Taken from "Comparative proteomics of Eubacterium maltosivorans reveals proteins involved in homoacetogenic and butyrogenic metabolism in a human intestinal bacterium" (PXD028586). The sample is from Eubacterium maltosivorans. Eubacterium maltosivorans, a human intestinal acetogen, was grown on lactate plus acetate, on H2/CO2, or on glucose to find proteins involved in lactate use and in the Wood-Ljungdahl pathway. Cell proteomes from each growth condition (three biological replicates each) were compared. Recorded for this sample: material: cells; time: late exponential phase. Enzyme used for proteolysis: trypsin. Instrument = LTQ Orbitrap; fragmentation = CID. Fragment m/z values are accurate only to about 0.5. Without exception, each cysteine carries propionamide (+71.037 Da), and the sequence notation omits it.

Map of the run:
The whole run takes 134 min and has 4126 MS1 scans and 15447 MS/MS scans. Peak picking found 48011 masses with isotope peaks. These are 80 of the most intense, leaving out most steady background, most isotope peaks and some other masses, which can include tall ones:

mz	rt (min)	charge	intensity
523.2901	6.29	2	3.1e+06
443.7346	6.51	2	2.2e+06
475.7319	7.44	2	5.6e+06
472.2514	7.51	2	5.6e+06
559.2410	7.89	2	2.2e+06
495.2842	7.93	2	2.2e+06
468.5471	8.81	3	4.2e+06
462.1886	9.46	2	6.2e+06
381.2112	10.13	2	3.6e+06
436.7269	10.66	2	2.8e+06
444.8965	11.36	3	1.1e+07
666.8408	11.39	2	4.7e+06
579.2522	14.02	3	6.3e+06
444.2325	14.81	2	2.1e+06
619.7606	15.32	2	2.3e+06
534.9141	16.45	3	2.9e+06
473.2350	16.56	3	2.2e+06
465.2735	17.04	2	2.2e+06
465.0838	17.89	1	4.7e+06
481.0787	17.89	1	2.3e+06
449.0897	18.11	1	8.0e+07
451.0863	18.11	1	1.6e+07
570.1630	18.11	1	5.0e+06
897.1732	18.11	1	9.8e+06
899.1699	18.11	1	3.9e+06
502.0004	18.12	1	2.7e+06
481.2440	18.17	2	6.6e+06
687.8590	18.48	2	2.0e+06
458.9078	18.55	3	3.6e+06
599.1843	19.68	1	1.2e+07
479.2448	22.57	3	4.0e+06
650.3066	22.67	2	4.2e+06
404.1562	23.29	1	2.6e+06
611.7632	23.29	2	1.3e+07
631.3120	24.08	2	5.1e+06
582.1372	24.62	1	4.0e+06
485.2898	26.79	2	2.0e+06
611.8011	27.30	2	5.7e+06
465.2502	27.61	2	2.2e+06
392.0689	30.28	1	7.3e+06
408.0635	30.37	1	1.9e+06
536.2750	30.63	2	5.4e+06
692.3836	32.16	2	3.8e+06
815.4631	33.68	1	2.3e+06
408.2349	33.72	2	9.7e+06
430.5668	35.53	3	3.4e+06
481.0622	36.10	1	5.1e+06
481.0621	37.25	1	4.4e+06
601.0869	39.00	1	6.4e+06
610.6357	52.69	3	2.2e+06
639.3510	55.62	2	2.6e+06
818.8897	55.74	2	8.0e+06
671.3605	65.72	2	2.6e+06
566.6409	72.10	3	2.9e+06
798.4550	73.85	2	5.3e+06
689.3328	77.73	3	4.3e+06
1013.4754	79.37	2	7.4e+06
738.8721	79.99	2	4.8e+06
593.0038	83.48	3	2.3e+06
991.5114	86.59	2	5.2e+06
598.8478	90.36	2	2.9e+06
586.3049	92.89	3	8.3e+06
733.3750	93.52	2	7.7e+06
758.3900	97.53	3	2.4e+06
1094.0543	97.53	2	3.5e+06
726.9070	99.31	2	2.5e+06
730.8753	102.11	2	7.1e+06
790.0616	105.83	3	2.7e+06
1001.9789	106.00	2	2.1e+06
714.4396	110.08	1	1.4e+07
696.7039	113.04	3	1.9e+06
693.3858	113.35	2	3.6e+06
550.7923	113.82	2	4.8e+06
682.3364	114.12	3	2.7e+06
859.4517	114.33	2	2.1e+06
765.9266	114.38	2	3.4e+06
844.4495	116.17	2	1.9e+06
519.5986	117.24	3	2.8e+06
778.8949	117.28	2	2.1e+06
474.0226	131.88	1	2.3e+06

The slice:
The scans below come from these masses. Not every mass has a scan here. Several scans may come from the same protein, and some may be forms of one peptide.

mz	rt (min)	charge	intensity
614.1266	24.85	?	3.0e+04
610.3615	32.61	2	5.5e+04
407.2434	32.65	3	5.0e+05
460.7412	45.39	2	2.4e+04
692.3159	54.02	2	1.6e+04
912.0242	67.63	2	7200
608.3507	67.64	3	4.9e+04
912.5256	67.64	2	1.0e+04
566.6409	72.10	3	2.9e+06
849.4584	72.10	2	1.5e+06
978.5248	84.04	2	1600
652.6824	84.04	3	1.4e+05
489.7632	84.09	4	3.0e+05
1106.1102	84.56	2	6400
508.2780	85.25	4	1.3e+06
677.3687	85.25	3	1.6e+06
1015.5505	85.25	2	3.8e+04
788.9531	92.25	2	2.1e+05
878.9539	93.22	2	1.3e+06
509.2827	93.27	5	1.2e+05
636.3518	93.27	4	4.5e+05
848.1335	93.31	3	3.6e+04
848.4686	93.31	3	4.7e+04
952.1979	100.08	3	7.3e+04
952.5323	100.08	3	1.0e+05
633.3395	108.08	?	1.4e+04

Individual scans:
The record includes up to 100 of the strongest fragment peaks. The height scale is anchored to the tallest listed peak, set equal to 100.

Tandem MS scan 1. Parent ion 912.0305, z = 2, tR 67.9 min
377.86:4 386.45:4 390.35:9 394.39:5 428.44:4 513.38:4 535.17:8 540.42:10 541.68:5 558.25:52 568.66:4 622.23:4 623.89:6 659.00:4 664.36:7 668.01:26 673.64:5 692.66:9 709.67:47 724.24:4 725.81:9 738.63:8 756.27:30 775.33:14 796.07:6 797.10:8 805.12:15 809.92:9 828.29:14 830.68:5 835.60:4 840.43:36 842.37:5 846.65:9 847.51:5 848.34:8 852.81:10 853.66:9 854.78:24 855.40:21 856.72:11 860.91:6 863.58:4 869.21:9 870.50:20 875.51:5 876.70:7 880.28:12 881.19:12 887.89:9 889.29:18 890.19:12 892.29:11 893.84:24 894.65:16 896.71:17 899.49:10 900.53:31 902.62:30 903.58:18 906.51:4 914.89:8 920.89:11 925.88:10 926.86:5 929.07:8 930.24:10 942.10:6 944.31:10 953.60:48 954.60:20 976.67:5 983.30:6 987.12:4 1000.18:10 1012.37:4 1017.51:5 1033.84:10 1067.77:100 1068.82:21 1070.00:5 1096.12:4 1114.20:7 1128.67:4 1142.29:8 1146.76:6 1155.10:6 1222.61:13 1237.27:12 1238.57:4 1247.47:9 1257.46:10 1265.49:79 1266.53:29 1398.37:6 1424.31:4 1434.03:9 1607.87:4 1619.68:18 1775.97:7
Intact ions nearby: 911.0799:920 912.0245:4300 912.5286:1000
Sequence: ARLILTTAINPTPAGEGK
Match probability: 99%
Ions assigned:
ion	m/z
y4	390.35
y6	558.25
y8	756.27
b8	840.43
y9	870.50
y17++	876.70
p-H2O++	902.62
b9	953.60
b9 isotope	954.60
y10	983.30
b10	1067.77
b10 isotope	1068.82
b11-H2O	1146.76
y13-H2O	1238.57
b12	1265.49
b12 isotope	1266.53
b16	1619.68

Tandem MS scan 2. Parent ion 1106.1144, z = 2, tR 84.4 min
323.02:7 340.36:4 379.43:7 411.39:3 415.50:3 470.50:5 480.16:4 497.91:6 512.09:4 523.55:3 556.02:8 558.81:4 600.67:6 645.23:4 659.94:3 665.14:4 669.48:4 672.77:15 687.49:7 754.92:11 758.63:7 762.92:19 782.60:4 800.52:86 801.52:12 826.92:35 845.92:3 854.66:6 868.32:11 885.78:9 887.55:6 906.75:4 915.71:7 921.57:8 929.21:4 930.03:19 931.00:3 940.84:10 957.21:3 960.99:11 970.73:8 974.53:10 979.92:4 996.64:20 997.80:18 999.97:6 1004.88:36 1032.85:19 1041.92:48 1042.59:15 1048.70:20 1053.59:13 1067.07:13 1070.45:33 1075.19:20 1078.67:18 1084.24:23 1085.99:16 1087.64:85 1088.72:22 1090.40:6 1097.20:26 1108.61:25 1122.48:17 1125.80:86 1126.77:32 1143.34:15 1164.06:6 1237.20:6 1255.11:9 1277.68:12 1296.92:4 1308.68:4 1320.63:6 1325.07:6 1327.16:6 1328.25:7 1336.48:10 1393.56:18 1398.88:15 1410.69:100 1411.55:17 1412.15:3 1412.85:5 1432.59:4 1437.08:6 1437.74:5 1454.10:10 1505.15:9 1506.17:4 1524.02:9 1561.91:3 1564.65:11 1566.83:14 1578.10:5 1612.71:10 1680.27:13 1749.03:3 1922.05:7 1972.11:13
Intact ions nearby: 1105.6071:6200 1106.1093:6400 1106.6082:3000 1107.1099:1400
Sequence: SDIEIAQEAKPLDIREIAAK picked at isotope +1
Match probability: 99%
Ions assigned:
ion	m/z
y6-H2O	669.48
y6	687.49
y7	800.52
y7 isotope	801.52
y15++	826.92
b8-H2O	868.32
y8	915.71
y18++	1004.88
b19++	1032.85
y10-NH3	1108.61
y10	1125.80
y10 isotope	1126.77
b12-H2O	1277.68
b13	1410.69
b13 isotope	1411.55
y13	1454.10
b14	1524.02
y16-NH3	1749.03
b17	1922.05

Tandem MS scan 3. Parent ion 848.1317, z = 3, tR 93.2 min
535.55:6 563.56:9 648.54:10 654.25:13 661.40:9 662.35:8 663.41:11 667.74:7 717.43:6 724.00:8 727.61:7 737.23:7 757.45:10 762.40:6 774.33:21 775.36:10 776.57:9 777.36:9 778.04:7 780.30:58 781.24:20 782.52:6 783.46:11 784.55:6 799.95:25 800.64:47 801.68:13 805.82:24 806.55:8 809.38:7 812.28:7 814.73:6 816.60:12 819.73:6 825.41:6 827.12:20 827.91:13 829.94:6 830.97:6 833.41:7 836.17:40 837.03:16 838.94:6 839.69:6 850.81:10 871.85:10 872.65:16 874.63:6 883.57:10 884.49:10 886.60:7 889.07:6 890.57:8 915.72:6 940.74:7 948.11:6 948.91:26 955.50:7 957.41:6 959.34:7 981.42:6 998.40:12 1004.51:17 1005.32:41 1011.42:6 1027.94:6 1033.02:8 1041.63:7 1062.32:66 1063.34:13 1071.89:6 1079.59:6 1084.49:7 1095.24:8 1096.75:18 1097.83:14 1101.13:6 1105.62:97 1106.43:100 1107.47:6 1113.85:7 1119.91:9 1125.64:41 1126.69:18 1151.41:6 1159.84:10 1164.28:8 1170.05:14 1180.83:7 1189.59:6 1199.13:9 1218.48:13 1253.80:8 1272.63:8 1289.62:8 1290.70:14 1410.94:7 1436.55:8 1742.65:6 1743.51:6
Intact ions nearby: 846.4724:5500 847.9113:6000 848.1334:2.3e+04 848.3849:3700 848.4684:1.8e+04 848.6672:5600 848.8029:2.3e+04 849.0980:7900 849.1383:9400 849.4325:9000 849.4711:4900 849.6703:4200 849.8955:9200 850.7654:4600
Sequence: GFKSDIEIAQEAKPLDIREIAAK
Match probability: 99%
Ions assigned:
ion	m/z
y10++	563.56
b6	648.54
y13++	727.61
y21+++	780.30
y7-NH3	783.46
y7-NH3 isotope	784.55
y7	800.64
y7 isotope	801.68
y15++	827.12
b16++	871.85
y16++	883.57
b8	890.57
y17++	948.11
y18++	1004.51
y19++	1062.32
y20-H2O++	1096.75
y20++	1105.62
y10	1125.64
y10 isotope	1126.69
y21++	1170.05
b22++	1199.13
b11	1218.48
y11	1253.80
b12	1289.62

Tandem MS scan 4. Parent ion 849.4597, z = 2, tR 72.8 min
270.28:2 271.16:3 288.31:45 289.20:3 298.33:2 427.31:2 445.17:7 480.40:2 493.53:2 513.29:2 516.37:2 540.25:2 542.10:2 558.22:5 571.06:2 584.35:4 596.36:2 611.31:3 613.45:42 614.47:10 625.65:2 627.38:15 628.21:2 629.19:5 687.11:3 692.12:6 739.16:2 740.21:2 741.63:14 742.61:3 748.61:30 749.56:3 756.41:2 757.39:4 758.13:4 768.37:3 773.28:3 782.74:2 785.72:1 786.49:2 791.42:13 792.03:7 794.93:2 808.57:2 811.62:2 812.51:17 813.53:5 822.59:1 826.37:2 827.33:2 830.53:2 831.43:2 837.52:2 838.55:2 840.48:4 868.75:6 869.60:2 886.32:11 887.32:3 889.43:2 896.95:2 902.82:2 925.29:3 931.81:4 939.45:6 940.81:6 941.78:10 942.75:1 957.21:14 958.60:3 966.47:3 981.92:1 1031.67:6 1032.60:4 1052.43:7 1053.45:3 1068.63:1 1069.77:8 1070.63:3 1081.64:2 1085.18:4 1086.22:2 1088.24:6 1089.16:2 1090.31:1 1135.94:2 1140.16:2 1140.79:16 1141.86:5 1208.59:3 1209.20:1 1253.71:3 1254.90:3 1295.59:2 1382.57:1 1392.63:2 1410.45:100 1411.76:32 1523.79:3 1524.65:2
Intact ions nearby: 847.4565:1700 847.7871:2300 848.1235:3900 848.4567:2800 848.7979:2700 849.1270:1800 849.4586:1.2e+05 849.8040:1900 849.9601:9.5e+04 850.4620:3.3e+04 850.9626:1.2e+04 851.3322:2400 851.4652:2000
Sequence: SDIEIAQEAKPLDIR
Match probability: 99%
Ions assigned:
ion	m/z
y2-H2O	270.28
y2-NH3	271.16
y2	288.31
b4	445.17
b5-H2O	540.25
b5	558.22
y10++	571.06
y5-NH3	596.36
b6-H2O	611.31
y5	613.45
y5 isotope	614.47
y11++	627.38
y12++	692.12
y6	741.63
y6 isotope	742.61
y13++	748.61
b7	757.39
y7	812.51
y7 isotope	813.53
b8	886.32
b8 isotope	887.32
b9-H2O	939.45
y8	941.78
y8 isotope	942.75
b9	957.21
y9	1069.77
y9 isotope	1070.63
y10	1140.79
y10 isotope	1141.86
y11	1253.71
y11 isotope	1254.90
b13-H2O	1392.63
b13	1410.45
b14	1523.79
b14 isotope	1524.65

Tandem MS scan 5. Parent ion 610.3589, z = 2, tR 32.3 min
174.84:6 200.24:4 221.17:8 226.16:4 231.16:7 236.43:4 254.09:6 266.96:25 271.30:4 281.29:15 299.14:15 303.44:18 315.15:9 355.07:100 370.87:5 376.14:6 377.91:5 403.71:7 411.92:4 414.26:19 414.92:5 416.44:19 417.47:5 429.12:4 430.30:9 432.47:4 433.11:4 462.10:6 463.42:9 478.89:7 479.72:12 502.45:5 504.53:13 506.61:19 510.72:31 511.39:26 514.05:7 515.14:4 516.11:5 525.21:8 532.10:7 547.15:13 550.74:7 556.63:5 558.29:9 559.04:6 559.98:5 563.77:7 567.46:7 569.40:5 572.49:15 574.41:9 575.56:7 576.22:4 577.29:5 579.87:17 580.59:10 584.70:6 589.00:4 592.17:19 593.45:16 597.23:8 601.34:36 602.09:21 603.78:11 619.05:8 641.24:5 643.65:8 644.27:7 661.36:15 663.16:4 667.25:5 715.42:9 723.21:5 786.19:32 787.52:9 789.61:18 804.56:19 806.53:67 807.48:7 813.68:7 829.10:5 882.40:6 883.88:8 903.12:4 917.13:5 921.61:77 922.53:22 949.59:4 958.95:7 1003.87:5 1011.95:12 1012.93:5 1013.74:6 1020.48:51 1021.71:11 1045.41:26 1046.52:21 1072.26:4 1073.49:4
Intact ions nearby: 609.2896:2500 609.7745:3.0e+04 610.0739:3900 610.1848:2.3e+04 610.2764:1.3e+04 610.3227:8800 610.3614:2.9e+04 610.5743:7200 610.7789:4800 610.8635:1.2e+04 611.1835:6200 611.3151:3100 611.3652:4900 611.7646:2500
Sequence: AKVDYNLLKR
Match probability: 99%
Ions assigned:
ion	m/z
b2	200.24
a3	271.30
b3-H2O	281.29
b3	299.14
y2	303.44
b4	414.26
y3	416.44
y3 isotope	417.47
y8++	510.72
b5	577.29
p-H2O++	601.34
y5	643.65
b7-NH3	787.52
y6-NH3	789.61
b7	804.56
y6	806.53
y6 isotope	807.48
y7	921.61
y7 isotope	922.53
y8	1020.48

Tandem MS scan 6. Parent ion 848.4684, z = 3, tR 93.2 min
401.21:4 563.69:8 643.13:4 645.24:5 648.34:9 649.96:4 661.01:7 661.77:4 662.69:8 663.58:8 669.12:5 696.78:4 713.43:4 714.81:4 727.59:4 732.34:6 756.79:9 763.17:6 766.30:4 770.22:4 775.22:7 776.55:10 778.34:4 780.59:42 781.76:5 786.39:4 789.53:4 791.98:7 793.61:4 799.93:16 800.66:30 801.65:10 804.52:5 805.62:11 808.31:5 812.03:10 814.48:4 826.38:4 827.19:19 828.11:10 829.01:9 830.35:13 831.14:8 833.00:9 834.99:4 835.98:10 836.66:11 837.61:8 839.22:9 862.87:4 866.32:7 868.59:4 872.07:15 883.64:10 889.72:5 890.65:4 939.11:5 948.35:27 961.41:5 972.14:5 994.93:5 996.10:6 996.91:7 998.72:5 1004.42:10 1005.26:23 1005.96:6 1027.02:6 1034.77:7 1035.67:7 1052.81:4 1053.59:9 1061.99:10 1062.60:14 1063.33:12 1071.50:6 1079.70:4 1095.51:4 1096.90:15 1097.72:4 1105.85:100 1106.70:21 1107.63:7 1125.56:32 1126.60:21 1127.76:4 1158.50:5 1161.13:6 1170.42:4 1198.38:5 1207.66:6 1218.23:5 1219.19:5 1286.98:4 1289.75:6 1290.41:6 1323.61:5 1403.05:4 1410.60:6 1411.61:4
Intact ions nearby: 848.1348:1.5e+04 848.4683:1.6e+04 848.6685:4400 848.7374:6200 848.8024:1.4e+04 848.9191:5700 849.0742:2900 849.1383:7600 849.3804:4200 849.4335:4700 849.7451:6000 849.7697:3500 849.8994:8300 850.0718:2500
Sequence: GFKSDIEIAQEAKPLDIREIAAK picked at isotope +1
Match probability: 95%
Ions assigned:
ion	m/z
b6	648.34
y13++	727.59
y21+++	780.59
y7	800.66
y7 isotope	801.65
b15-H2O++	805.62
b15++	814.48
y15++	827.19
b16++	872.07
y16++	883.64
y17++	948.35
b9	961.41
y18++	1004.42
y19++ or b19-H2O++	1061.99
y20++	1105.85
y10	1125.56
y10 isotope	1126.60
b12	1289.75

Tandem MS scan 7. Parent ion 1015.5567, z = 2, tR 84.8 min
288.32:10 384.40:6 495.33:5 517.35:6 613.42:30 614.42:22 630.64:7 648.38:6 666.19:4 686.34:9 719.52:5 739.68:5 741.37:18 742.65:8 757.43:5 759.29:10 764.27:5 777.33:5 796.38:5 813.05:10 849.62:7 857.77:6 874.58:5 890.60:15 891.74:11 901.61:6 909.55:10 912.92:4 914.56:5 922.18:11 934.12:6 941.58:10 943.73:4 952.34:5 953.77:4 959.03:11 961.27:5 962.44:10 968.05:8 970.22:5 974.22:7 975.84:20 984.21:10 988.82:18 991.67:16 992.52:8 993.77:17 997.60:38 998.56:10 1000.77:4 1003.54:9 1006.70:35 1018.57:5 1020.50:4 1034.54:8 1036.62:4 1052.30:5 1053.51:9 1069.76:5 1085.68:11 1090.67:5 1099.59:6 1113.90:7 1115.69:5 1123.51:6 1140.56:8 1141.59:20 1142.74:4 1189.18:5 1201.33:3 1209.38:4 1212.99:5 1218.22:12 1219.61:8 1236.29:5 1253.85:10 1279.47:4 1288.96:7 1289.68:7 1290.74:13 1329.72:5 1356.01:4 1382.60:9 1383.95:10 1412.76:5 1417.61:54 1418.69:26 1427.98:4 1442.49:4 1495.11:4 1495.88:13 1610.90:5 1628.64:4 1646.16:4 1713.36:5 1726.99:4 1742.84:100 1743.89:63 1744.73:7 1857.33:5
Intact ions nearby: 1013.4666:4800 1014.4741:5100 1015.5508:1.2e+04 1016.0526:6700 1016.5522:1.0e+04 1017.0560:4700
Relative to scan 4, this peptide measures about 332.19 Da heavier. The peaks in common include that scan's y2, y5, y6, y8, y9, y10 and y11. Shifted by that mass: that scan's b4 to 777.33 (b7 here), b5 to 890.60 (b8 here), b9 to 1289.68 (b12 here), b13 to 1742.84 (b16 here).
Sequence: GFKSDIEIAQEAKPLDIR
Match probability: 99%
Ions assigned:
ion	m/z
y2	288.32
b5-H2O	517.35
y5	613.42
b6	648.38
y6	741.37
b7-H2O	759.29
b7	777.33
y15++	849.62
b8	890.60
y8	941.58
p-H2O++	1006.70
y9	1069.76
y10-NH3	1123.51
y10	1140.56
y11	1253.85
b12	1289.68
y12	1382.60
b13	1417.61
b13 isotope	1418.69
y13	1495.88
b16	1742.84
b16 isotope	1743.89

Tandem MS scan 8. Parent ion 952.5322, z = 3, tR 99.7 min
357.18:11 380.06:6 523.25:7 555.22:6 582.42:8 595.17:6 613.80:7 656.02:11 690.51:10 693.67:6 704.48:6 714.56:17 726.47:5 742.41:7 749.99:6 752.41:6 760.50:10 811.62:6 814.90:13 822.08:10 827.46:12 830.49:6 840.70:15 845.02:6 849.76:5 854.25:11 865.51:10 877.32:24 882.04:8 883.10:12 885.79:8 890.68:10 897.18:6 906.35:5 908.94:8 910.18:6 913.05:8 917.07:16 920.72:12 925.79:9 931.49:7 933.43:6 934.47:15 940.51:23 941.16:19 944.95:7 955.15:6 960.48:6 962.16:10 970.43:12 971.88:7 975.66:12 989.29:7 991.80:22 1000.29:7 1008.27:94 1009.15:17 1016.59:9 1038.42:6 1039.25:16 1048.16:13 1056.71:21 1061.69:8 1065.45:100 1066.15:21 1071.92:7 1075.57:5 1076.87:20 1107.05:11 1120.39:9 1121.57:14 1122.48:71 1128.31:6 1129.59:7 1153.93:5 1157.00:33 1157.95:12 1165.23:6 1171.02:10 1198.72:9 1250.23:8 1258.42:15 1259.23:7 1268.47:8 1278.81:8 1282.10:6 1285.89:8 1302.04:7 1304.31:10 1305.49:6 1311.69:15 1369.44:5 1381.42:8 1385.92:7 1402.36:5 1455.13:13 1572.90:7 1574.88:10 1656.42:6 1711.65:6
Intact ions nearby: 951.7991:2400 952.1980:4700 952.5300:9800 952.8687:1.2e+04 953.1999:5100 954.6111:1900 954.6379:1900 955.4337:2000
Sequence: LILTTAINPTPAGEGKTTTTIGVADALSK picked at isotope +1
Match probability: 90%
Ions assigned:
ion	m/z
b7	726.47
y8	760.50
b18++	890.68
y19++	908.94
b19++	941.16
b20++	991.80
y21++	1008.27
b21-H2O++	1039.25
b21++	1048.16
y22++	1065.45
y11	1075.57
b22++	1076.87
y23++	1121.57
y24++	1157.00
y25-H2O++	1198.72
y26++	1258.42
b27++	1311.69

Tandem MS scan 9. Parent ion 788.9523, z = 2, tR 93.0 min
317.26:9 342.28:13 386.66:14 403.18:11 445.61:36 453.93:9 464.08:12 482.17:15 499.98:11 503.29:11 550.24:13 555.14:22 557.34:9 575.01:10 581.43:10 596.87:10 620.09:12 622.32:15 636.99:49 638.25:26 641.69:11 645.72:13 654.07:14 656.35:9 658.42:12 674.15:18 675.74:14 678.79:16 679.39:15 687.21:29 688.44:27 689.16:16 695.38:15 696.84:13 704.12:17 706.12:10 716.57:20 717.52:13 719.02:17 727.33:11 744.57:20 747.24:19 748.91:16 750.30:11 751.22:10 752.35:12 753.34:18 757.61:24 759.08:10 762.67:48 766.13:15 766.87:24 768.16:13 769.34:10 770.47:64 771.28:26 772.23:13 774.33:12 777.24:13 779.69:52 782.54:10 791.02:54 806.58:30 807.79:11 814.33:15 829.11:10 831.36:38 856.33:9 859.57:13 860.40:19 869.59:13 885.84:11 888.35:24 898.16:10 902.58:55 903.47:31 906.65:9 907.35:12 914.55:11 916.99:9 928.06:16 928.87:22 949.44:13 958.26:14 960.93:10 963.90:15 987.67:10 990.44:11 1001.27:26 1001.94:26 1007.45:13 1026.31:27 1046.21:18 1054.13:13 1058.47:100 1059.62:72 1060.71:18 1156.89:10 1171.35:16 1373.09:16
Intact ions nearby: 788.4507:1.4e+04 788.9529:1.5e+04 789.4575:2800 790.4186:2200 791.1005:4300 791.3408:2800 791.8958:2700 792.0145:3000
Sequence: TTTTIGVADALSKLGK picked at isotope +1
Match probability: 99%
Ions assigned:
ion	m/z
y3	317.26
b6-H2O	557.34
y13++	636.99
b7-H2O	656.35
b7	674.15
y7	716.57
b8-H2O	727.33
p-H2O++	779.69
y8	831.36
b9	860.40
y9	902.58
y9 isotope	903.47
y11	1058.47
y11 isotope	1059.62

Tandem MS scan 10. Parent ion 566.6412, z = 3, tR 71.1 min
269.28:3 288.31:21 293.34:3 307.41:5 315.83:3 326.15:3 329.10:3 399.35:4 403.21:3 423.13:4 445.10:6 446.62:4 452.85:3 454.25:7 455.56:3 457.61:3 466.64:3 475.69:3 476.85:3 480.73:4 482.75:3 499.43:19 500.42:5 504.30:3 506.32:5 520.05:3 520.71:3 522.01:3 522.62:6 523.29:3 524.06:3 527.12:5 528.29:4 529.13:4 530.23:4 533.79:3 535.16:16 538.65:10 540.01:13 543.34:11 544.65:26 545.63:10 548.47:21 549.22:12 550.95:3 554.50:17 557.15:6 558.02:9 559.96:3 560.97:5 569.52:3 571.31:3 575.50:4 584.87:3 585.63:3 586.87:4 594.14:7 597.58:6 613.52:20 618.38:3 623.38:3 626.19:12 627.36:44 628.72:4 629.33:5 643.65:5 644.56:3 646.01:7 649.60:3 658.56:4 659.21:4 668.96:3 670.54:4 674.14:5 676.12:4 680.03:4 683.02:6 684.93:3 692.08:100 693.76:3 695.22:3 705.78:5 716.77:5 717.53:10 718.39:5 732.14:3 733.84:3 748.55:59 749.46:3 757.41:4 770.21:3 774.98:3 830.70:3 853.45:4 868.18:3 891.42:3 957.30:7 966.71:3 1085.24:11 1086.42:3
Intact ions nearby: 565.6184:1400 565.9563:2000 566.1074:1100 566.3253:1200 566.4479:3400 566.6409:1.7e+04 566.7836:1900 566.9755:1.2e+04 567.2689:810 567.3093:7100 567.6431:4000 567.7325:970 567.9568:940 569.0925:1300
The same neutral mass as scan 4, in a different charge state, but 2 min earlier. The peaks in common include scan 4's b4, b5, b9, y2, y5, y11++, y12++ and y13++.
Sequence: SDIEIAQEAKPLDIR
Match probability: 99%
Ions assigned:
ion	m/z
y2	288.31
y3	403.21
b4	445.10
y13+++	499.43
y9++	535.16
b5-H2O	540.01
b10++	543.34
b5	558.02
y5	613.52
y11++	627.36
b6	629.33
y12++	692.08
y13++	748.55
b9	957.30
b10	1085.24
b10 isotope	1086.42

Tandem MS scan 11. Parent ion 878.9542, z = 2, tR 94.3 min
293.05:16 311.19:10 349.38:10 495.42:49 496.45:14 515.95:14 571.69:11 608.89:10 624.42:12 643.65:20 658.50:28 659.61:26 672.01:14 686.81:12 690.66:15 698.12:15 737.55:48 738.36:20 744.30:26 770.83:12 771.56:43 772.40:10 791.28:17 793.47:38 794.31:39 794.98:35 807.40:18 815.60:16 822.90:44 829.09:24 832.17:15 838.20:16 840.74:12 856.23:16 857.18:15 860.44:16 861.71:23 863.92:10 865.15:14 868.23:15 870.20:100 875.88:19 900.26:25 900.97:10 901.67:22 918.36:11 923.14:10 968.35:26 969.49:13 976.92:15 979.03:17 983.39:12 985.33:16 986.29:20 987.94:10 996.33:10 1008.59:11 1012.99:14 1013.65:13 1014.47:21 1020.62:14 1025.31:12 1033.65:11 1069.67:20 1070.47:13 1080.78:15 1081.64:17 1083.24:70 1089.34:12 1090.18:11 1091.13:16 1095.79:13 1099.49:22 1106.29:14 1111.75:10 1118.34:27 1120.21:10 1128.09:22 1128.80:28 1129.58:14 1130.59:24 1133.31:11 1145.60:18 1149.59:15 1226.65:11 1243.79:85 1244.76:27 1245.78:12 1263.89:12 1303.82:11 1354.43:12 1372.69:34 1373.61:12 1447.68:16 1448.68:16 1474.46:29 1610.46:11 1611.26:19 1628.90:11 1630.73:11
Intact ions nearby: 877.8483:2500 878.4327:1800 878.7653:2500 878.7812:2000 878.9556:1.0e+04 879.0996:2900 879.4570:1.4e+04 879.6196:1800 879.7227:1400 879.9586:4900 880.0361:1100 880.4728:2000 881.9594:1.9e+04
Sequence: LGLTEDDLELYGKYK
Match probability: 99%
Ions assigned:
ion	m/z
y4	495.42
y5	658.50
y12++	737.55
b7	744.30
y6	771.56
y6 isotope	772.40
y13++	794.31
y14++	822.90
p-H2O++	870.20
y8	1013.65
b10-H2O	1081.64
b10	1099.49
y9	1128.80
y10	1243.79
y11	1372.69
y11 isotope	1373.61
b13	1447.68
b13 isotope	1448.68

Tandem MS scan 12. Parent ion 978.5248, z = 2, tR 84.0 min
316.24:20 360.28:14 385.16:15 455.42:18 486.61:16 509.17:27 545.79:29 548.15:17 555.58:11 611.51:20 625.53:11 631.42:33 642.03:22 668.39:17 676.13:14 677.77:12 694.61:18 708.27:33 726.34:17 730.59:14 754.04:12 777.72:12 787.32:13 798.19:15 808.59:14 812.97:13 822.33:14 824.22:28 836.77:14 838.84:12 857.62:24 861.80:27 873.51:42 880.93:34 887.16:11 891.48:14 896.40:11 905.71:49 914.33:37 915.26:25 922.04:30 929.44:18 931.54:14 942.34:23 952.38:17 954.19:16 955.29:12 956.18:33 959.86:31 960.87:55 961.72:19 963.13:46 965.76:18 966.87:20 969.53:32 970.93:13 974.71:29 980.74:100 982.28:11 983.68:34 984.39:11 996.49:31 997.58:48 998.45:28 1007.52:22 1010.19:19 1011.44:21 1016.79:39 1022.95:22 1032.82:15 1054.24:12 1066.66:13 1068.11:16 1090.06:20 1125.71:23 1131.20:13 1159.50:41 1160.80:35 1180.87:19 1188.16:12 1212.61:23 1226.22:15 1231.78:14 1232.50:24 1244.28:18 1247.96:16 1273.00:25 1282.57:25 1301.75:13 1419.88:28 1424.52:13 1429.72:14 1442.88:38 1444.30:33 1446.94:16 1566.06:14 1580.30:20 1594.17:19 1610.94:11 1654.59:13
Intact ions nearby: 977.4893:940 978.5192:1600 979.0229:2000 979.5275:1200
Relative to scan 11, this peptide measures about 199.14 Da heavier. Shifted by that mass, divided by the ion's charge: that scan's y4 to 694.61 (y6 here), y8 to 1212.61 (y10 here), y10 to 1442.88 (y12 here), y14++ to 922.04 (y16++ here).
Sequence: LGLTEDDLELYGKYKAK
Match probability: 98%
Ions assigned:
ion	m/z
b4	385.16
y4	509.17
y6	694.61
b7-H2O	726.34
y7 or b8	857.62
b16++	905.71
y16++	922.04
p-H2O++	969.53
y10	1212.61
b13-H2O	1429.72
y12	1442.88
b14	1610.94

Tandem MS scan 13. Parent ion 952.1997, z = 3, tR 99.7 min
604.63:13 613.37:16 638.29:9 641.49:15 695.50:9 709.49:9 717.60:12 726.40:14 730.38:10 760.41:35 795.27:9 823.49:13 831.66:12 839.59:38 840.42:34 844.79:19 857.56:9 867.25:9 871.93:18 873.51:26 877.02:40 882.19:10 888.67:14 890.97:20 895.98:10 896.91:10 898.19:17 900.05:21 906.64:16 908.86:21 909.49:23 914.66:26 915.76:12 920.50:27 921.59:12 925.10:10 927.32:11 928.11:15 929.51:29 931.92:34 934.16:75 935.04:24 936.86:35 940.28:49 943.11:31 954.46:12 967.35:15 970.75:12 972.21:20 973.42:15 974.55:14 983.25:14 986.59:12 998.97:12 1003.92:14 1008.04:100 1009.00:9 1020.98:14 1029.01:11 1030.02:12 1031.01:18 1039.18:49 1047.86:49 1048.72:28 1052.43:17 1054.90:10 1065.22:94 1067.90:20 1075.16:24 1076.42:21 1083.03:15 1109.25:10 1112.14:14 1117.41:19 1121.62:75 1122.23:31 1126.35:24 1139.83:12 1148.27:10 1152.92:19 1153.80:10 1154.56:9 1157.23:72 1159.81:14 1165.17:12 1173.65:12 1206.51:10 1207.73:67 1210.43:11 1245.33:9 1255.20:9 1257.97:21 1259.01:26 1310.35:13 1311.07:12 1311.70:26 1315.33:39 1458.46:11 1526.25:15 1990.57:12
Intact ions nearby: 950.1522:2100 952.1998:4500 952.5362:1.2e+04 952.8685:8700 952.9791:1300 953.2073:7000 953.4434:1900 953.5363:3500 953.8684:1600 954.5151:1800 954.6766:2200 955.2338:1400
Sequence: LILTTAINPTPAGEGKTTTTIGVADALSK
Match probability: 99%
Ions assigned:
ion	m/z
b6	613.37
b7	726.40
y8	760.41
b8-NH3	823.49
y26+++ or b17++	839.59
y9	873.51
y27+++	877.02
b18++	890.97
y28+++	914.66
b9-NH3	920.50
b9-NH3 isotope	921.59
b19-H2O++	931.92
y21++	1008.04
b21-H2O++	1039.18
b21++	1047.86
y22++	1065.22
y23++	1121.62
b23++	1126.35
y24++	1157.23
b12	1206.51
y25++	1207.73
b27++	1311.70

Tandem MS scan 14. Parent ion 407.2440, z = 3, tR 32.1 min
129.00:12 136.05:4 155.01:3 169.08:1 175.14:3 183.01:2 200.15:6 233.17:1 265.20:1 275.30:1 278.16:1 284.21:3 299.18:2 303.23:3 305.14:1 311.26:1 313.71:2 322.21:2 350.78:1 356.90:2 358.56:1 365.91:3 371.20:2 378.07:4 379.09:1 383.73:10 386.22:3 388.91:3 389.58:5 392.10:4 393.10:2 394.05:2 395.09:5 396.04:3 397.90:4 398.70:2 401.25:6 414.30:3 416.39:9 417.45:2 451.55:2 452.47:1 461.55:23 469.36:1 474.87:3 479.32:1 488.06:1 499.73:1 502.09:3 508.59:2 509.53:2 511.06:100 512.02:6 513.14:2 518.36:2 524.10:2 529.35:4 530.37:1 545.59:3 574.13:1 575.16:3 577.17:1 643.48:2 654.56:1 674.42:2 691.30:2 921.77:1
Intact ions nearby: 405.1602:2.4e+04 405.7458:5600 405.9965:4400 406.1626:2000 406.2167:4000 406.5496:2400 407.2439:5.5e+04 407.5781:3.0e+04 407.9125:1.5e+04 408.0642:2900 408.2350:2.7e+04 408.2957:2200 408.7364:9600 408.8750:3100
The same neutral mass as scan 5, in a different charge state and at about the same time. The peaks in common include that scan's b2, b3, b4, y2, y3, y5 and y8++.
Sequence: AKVDYNLLKR
Match probability: 99%
Ions assigned:
ion	m/z
immonium Y	136.05
y1	175.14
b2	200.15
b3	299.18
y2	303.23
y9+++	383.73
b4	414.30
y3	416.39
y3 isotope	417.45
y7++	461.55
y8++	511.06
y4	529.35
y4 isotope	530.37
y5	643.48

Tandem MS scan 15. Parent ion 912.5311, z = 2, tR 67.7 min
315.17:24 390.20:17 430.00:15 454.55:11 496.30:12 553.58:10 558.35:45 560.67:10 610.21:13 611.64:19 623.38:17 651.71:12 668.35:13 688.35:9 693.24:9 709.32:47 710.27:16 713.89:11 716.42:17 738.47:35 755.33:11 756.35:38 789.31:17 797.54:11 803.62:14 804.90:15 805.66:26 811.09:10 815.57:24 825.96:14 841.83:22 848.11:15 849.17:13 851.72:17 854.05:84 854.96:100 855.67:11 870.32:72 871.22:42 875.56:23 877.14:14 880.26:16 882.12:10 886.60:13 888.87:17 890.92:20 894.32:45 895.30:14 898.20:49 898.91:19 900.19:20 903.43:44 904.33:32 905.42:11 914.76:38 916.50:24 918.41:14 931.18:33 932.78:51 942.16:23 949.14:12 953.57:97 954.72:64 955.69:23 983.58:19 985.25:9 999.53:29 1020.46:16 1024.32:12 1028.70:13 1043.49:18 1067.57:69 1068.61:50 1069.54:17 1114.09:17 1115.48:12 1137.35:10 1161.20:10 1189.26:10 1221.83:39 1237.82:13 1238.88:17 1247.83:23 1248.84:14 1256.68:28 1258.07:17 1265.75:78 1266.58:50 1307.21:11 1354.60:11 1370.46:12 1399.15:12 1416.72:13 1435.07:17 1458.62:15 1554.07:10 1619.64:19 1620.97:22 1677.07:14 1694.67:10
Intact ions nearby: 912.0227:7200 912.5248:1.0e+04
Sequence: ARLILTTAINPTPAGEGK picked at isotope +1
Match probability: 99%
Ions assigned:
ion	m/z
y3-H2O	315.17
y4	390.20
y6	558.35
b6	668.35
y8	756.35
y9	870.32
y9 isotope	871.22
b9	953.57
b9 isotope	954.72
y10	983.58
b10	1067.57
b10 isotope	1068.61
b12-H2O	1247.83
b12-H2O isotope	1248.84
y13	1256.68
b12	1265.75
b12 isotope	1266.58
b14-NH3	1416.72
b17	1677.07

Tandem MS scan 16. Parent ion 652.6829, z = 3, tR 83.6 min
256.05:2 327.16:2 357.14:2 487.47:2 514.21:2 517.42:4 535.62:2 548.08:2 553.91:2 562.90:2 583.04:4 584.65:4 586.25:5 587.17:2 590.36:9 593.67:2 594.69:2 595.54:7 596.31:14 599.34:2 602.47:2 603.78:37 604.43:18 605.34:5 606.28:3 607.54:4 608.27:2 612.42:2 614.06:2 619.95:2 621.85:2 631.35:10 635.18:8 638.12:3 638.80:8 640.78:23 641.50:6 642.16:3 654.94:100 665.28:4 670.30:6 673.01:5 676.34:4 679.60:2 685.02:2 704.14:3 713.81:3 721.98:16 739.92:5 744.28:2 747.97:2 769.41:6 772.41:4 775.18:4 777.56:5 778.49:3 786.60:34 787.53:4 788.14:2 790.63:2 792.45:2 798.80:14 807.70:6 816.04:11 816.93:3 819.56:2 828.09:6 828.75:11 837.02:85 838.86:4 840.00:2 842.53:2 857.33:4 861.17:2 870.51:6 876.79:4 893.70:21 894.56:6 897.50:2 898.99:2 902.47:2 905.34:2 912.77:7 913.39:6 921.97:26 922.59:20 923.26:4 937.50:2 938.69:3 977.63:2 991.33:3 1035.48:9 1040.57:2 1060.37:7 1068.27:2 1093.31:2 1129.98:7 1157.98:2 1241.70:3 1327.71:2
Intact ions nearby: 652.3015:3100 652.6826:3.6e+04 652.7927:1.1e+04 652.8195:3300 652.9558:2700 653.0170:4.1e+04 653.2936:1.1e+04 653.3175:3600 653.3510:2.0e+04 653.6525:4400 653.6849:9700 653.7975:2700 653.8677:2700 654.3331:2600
Relative to scan 11, the neutral mass is about 199.13 Da heavier. Recurring here: scan 11's b7. Moved by the same mass, divided by the ion's charge: that scan's y9 to 1327.71 (y11 here), y12++ to 837.02 (y14++ here), y13++ to 893.70 (y15++ here), y14++ to 921.97 (y16++ here).
Sequence: LGLTEDDLELYGKYKAK
Match probability: 99%
Ions assigned:
ion	m/z
y15-H2O+++ or y15-NH3+++	590.36
y15+++	596.31
b16+++	604.43
y12++	721.98
b7	744.28
y13++	786.60
y14-NH3++	828.75
y14++	837.02
y15++	893.70
y16++	921.97
y11	1327.71

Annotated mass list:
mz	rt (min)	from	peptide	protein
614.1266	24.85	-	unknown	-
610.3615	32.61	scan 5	AKVDYNLLKR	fhs
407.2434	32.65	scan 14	AKVDYNLLKR	fhs
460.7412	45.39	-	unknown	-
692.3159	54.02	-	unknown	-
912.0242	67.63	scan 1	ARLILTTAINPTPAGEGK	fhs
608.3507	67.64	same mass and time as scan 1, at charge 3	ARLILTTAINPTPAGEGK	fhs
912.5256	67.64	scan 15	ARLILTTAINPTPAGEGK picked at isotope +1	fhs
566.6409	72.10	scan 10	SDIEIAQEAKPLDIR	fhs
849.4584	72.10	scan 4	SDIEIAQEAKPLDIR	fhs
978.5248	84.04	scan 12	LGLTEDDLELYGKYKAK	fhs
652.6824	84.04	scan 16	LGLTEDDLELYGKYKAK	fhs
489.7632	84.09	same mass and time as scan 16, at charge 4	LGLTEDDLELYGKYKAK	fhs
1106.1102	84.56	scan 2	SDIEIAQEAKPLDIREIAAK picked at isotope +1	fhs
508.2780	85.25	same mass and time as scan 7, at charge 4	GFKSDIEIAQEAKPLDIR	fhs
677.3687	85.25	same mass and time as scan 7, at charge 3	GFKSDIEIAQEAKPLDIR	fhs
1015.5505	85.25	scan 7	GFKSDIEIAQEAKPLDIR	fhs
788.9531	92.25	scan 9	TTTTIGVADALSKLGK picked at isotope +1	fhs
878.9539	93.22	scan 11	LGLTEDDLELYGKYK	fhs
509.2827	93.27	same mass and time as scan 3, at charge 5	GFKSDIEIAQEAKPLDIREIAAK	fhs
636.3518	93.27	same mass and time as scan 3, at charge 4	GFKSDIEIAQEAKPLDIREIAAK	fhs
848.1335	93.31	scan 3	GFKSDIEIAQEAKPLDIREIAAK	fhs
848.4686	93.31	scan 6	GFKSDIEIAQEAKPLDIREIAAK picked at isotope +1	fhs
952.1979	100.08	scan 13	LILTTAINPTPAGEGKTTTTIGVADALSK	fhs
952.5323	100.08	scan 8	LILTTAINPTPAGEGKTTTTIGVADALSK picked at isotope +1	fhs
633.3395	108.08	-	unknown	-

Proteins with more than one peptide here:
- Scans 1, 2, 3, 4, 5, 6, 7, 8, 9, 10, 11, 12, 13, 14, 15 and 16: 10 peptides of Formate--tetrahydrofolate ligase (fhs, A0A4P9C900). These scans cover residues 2-49 and 55-88 of its 559 residues.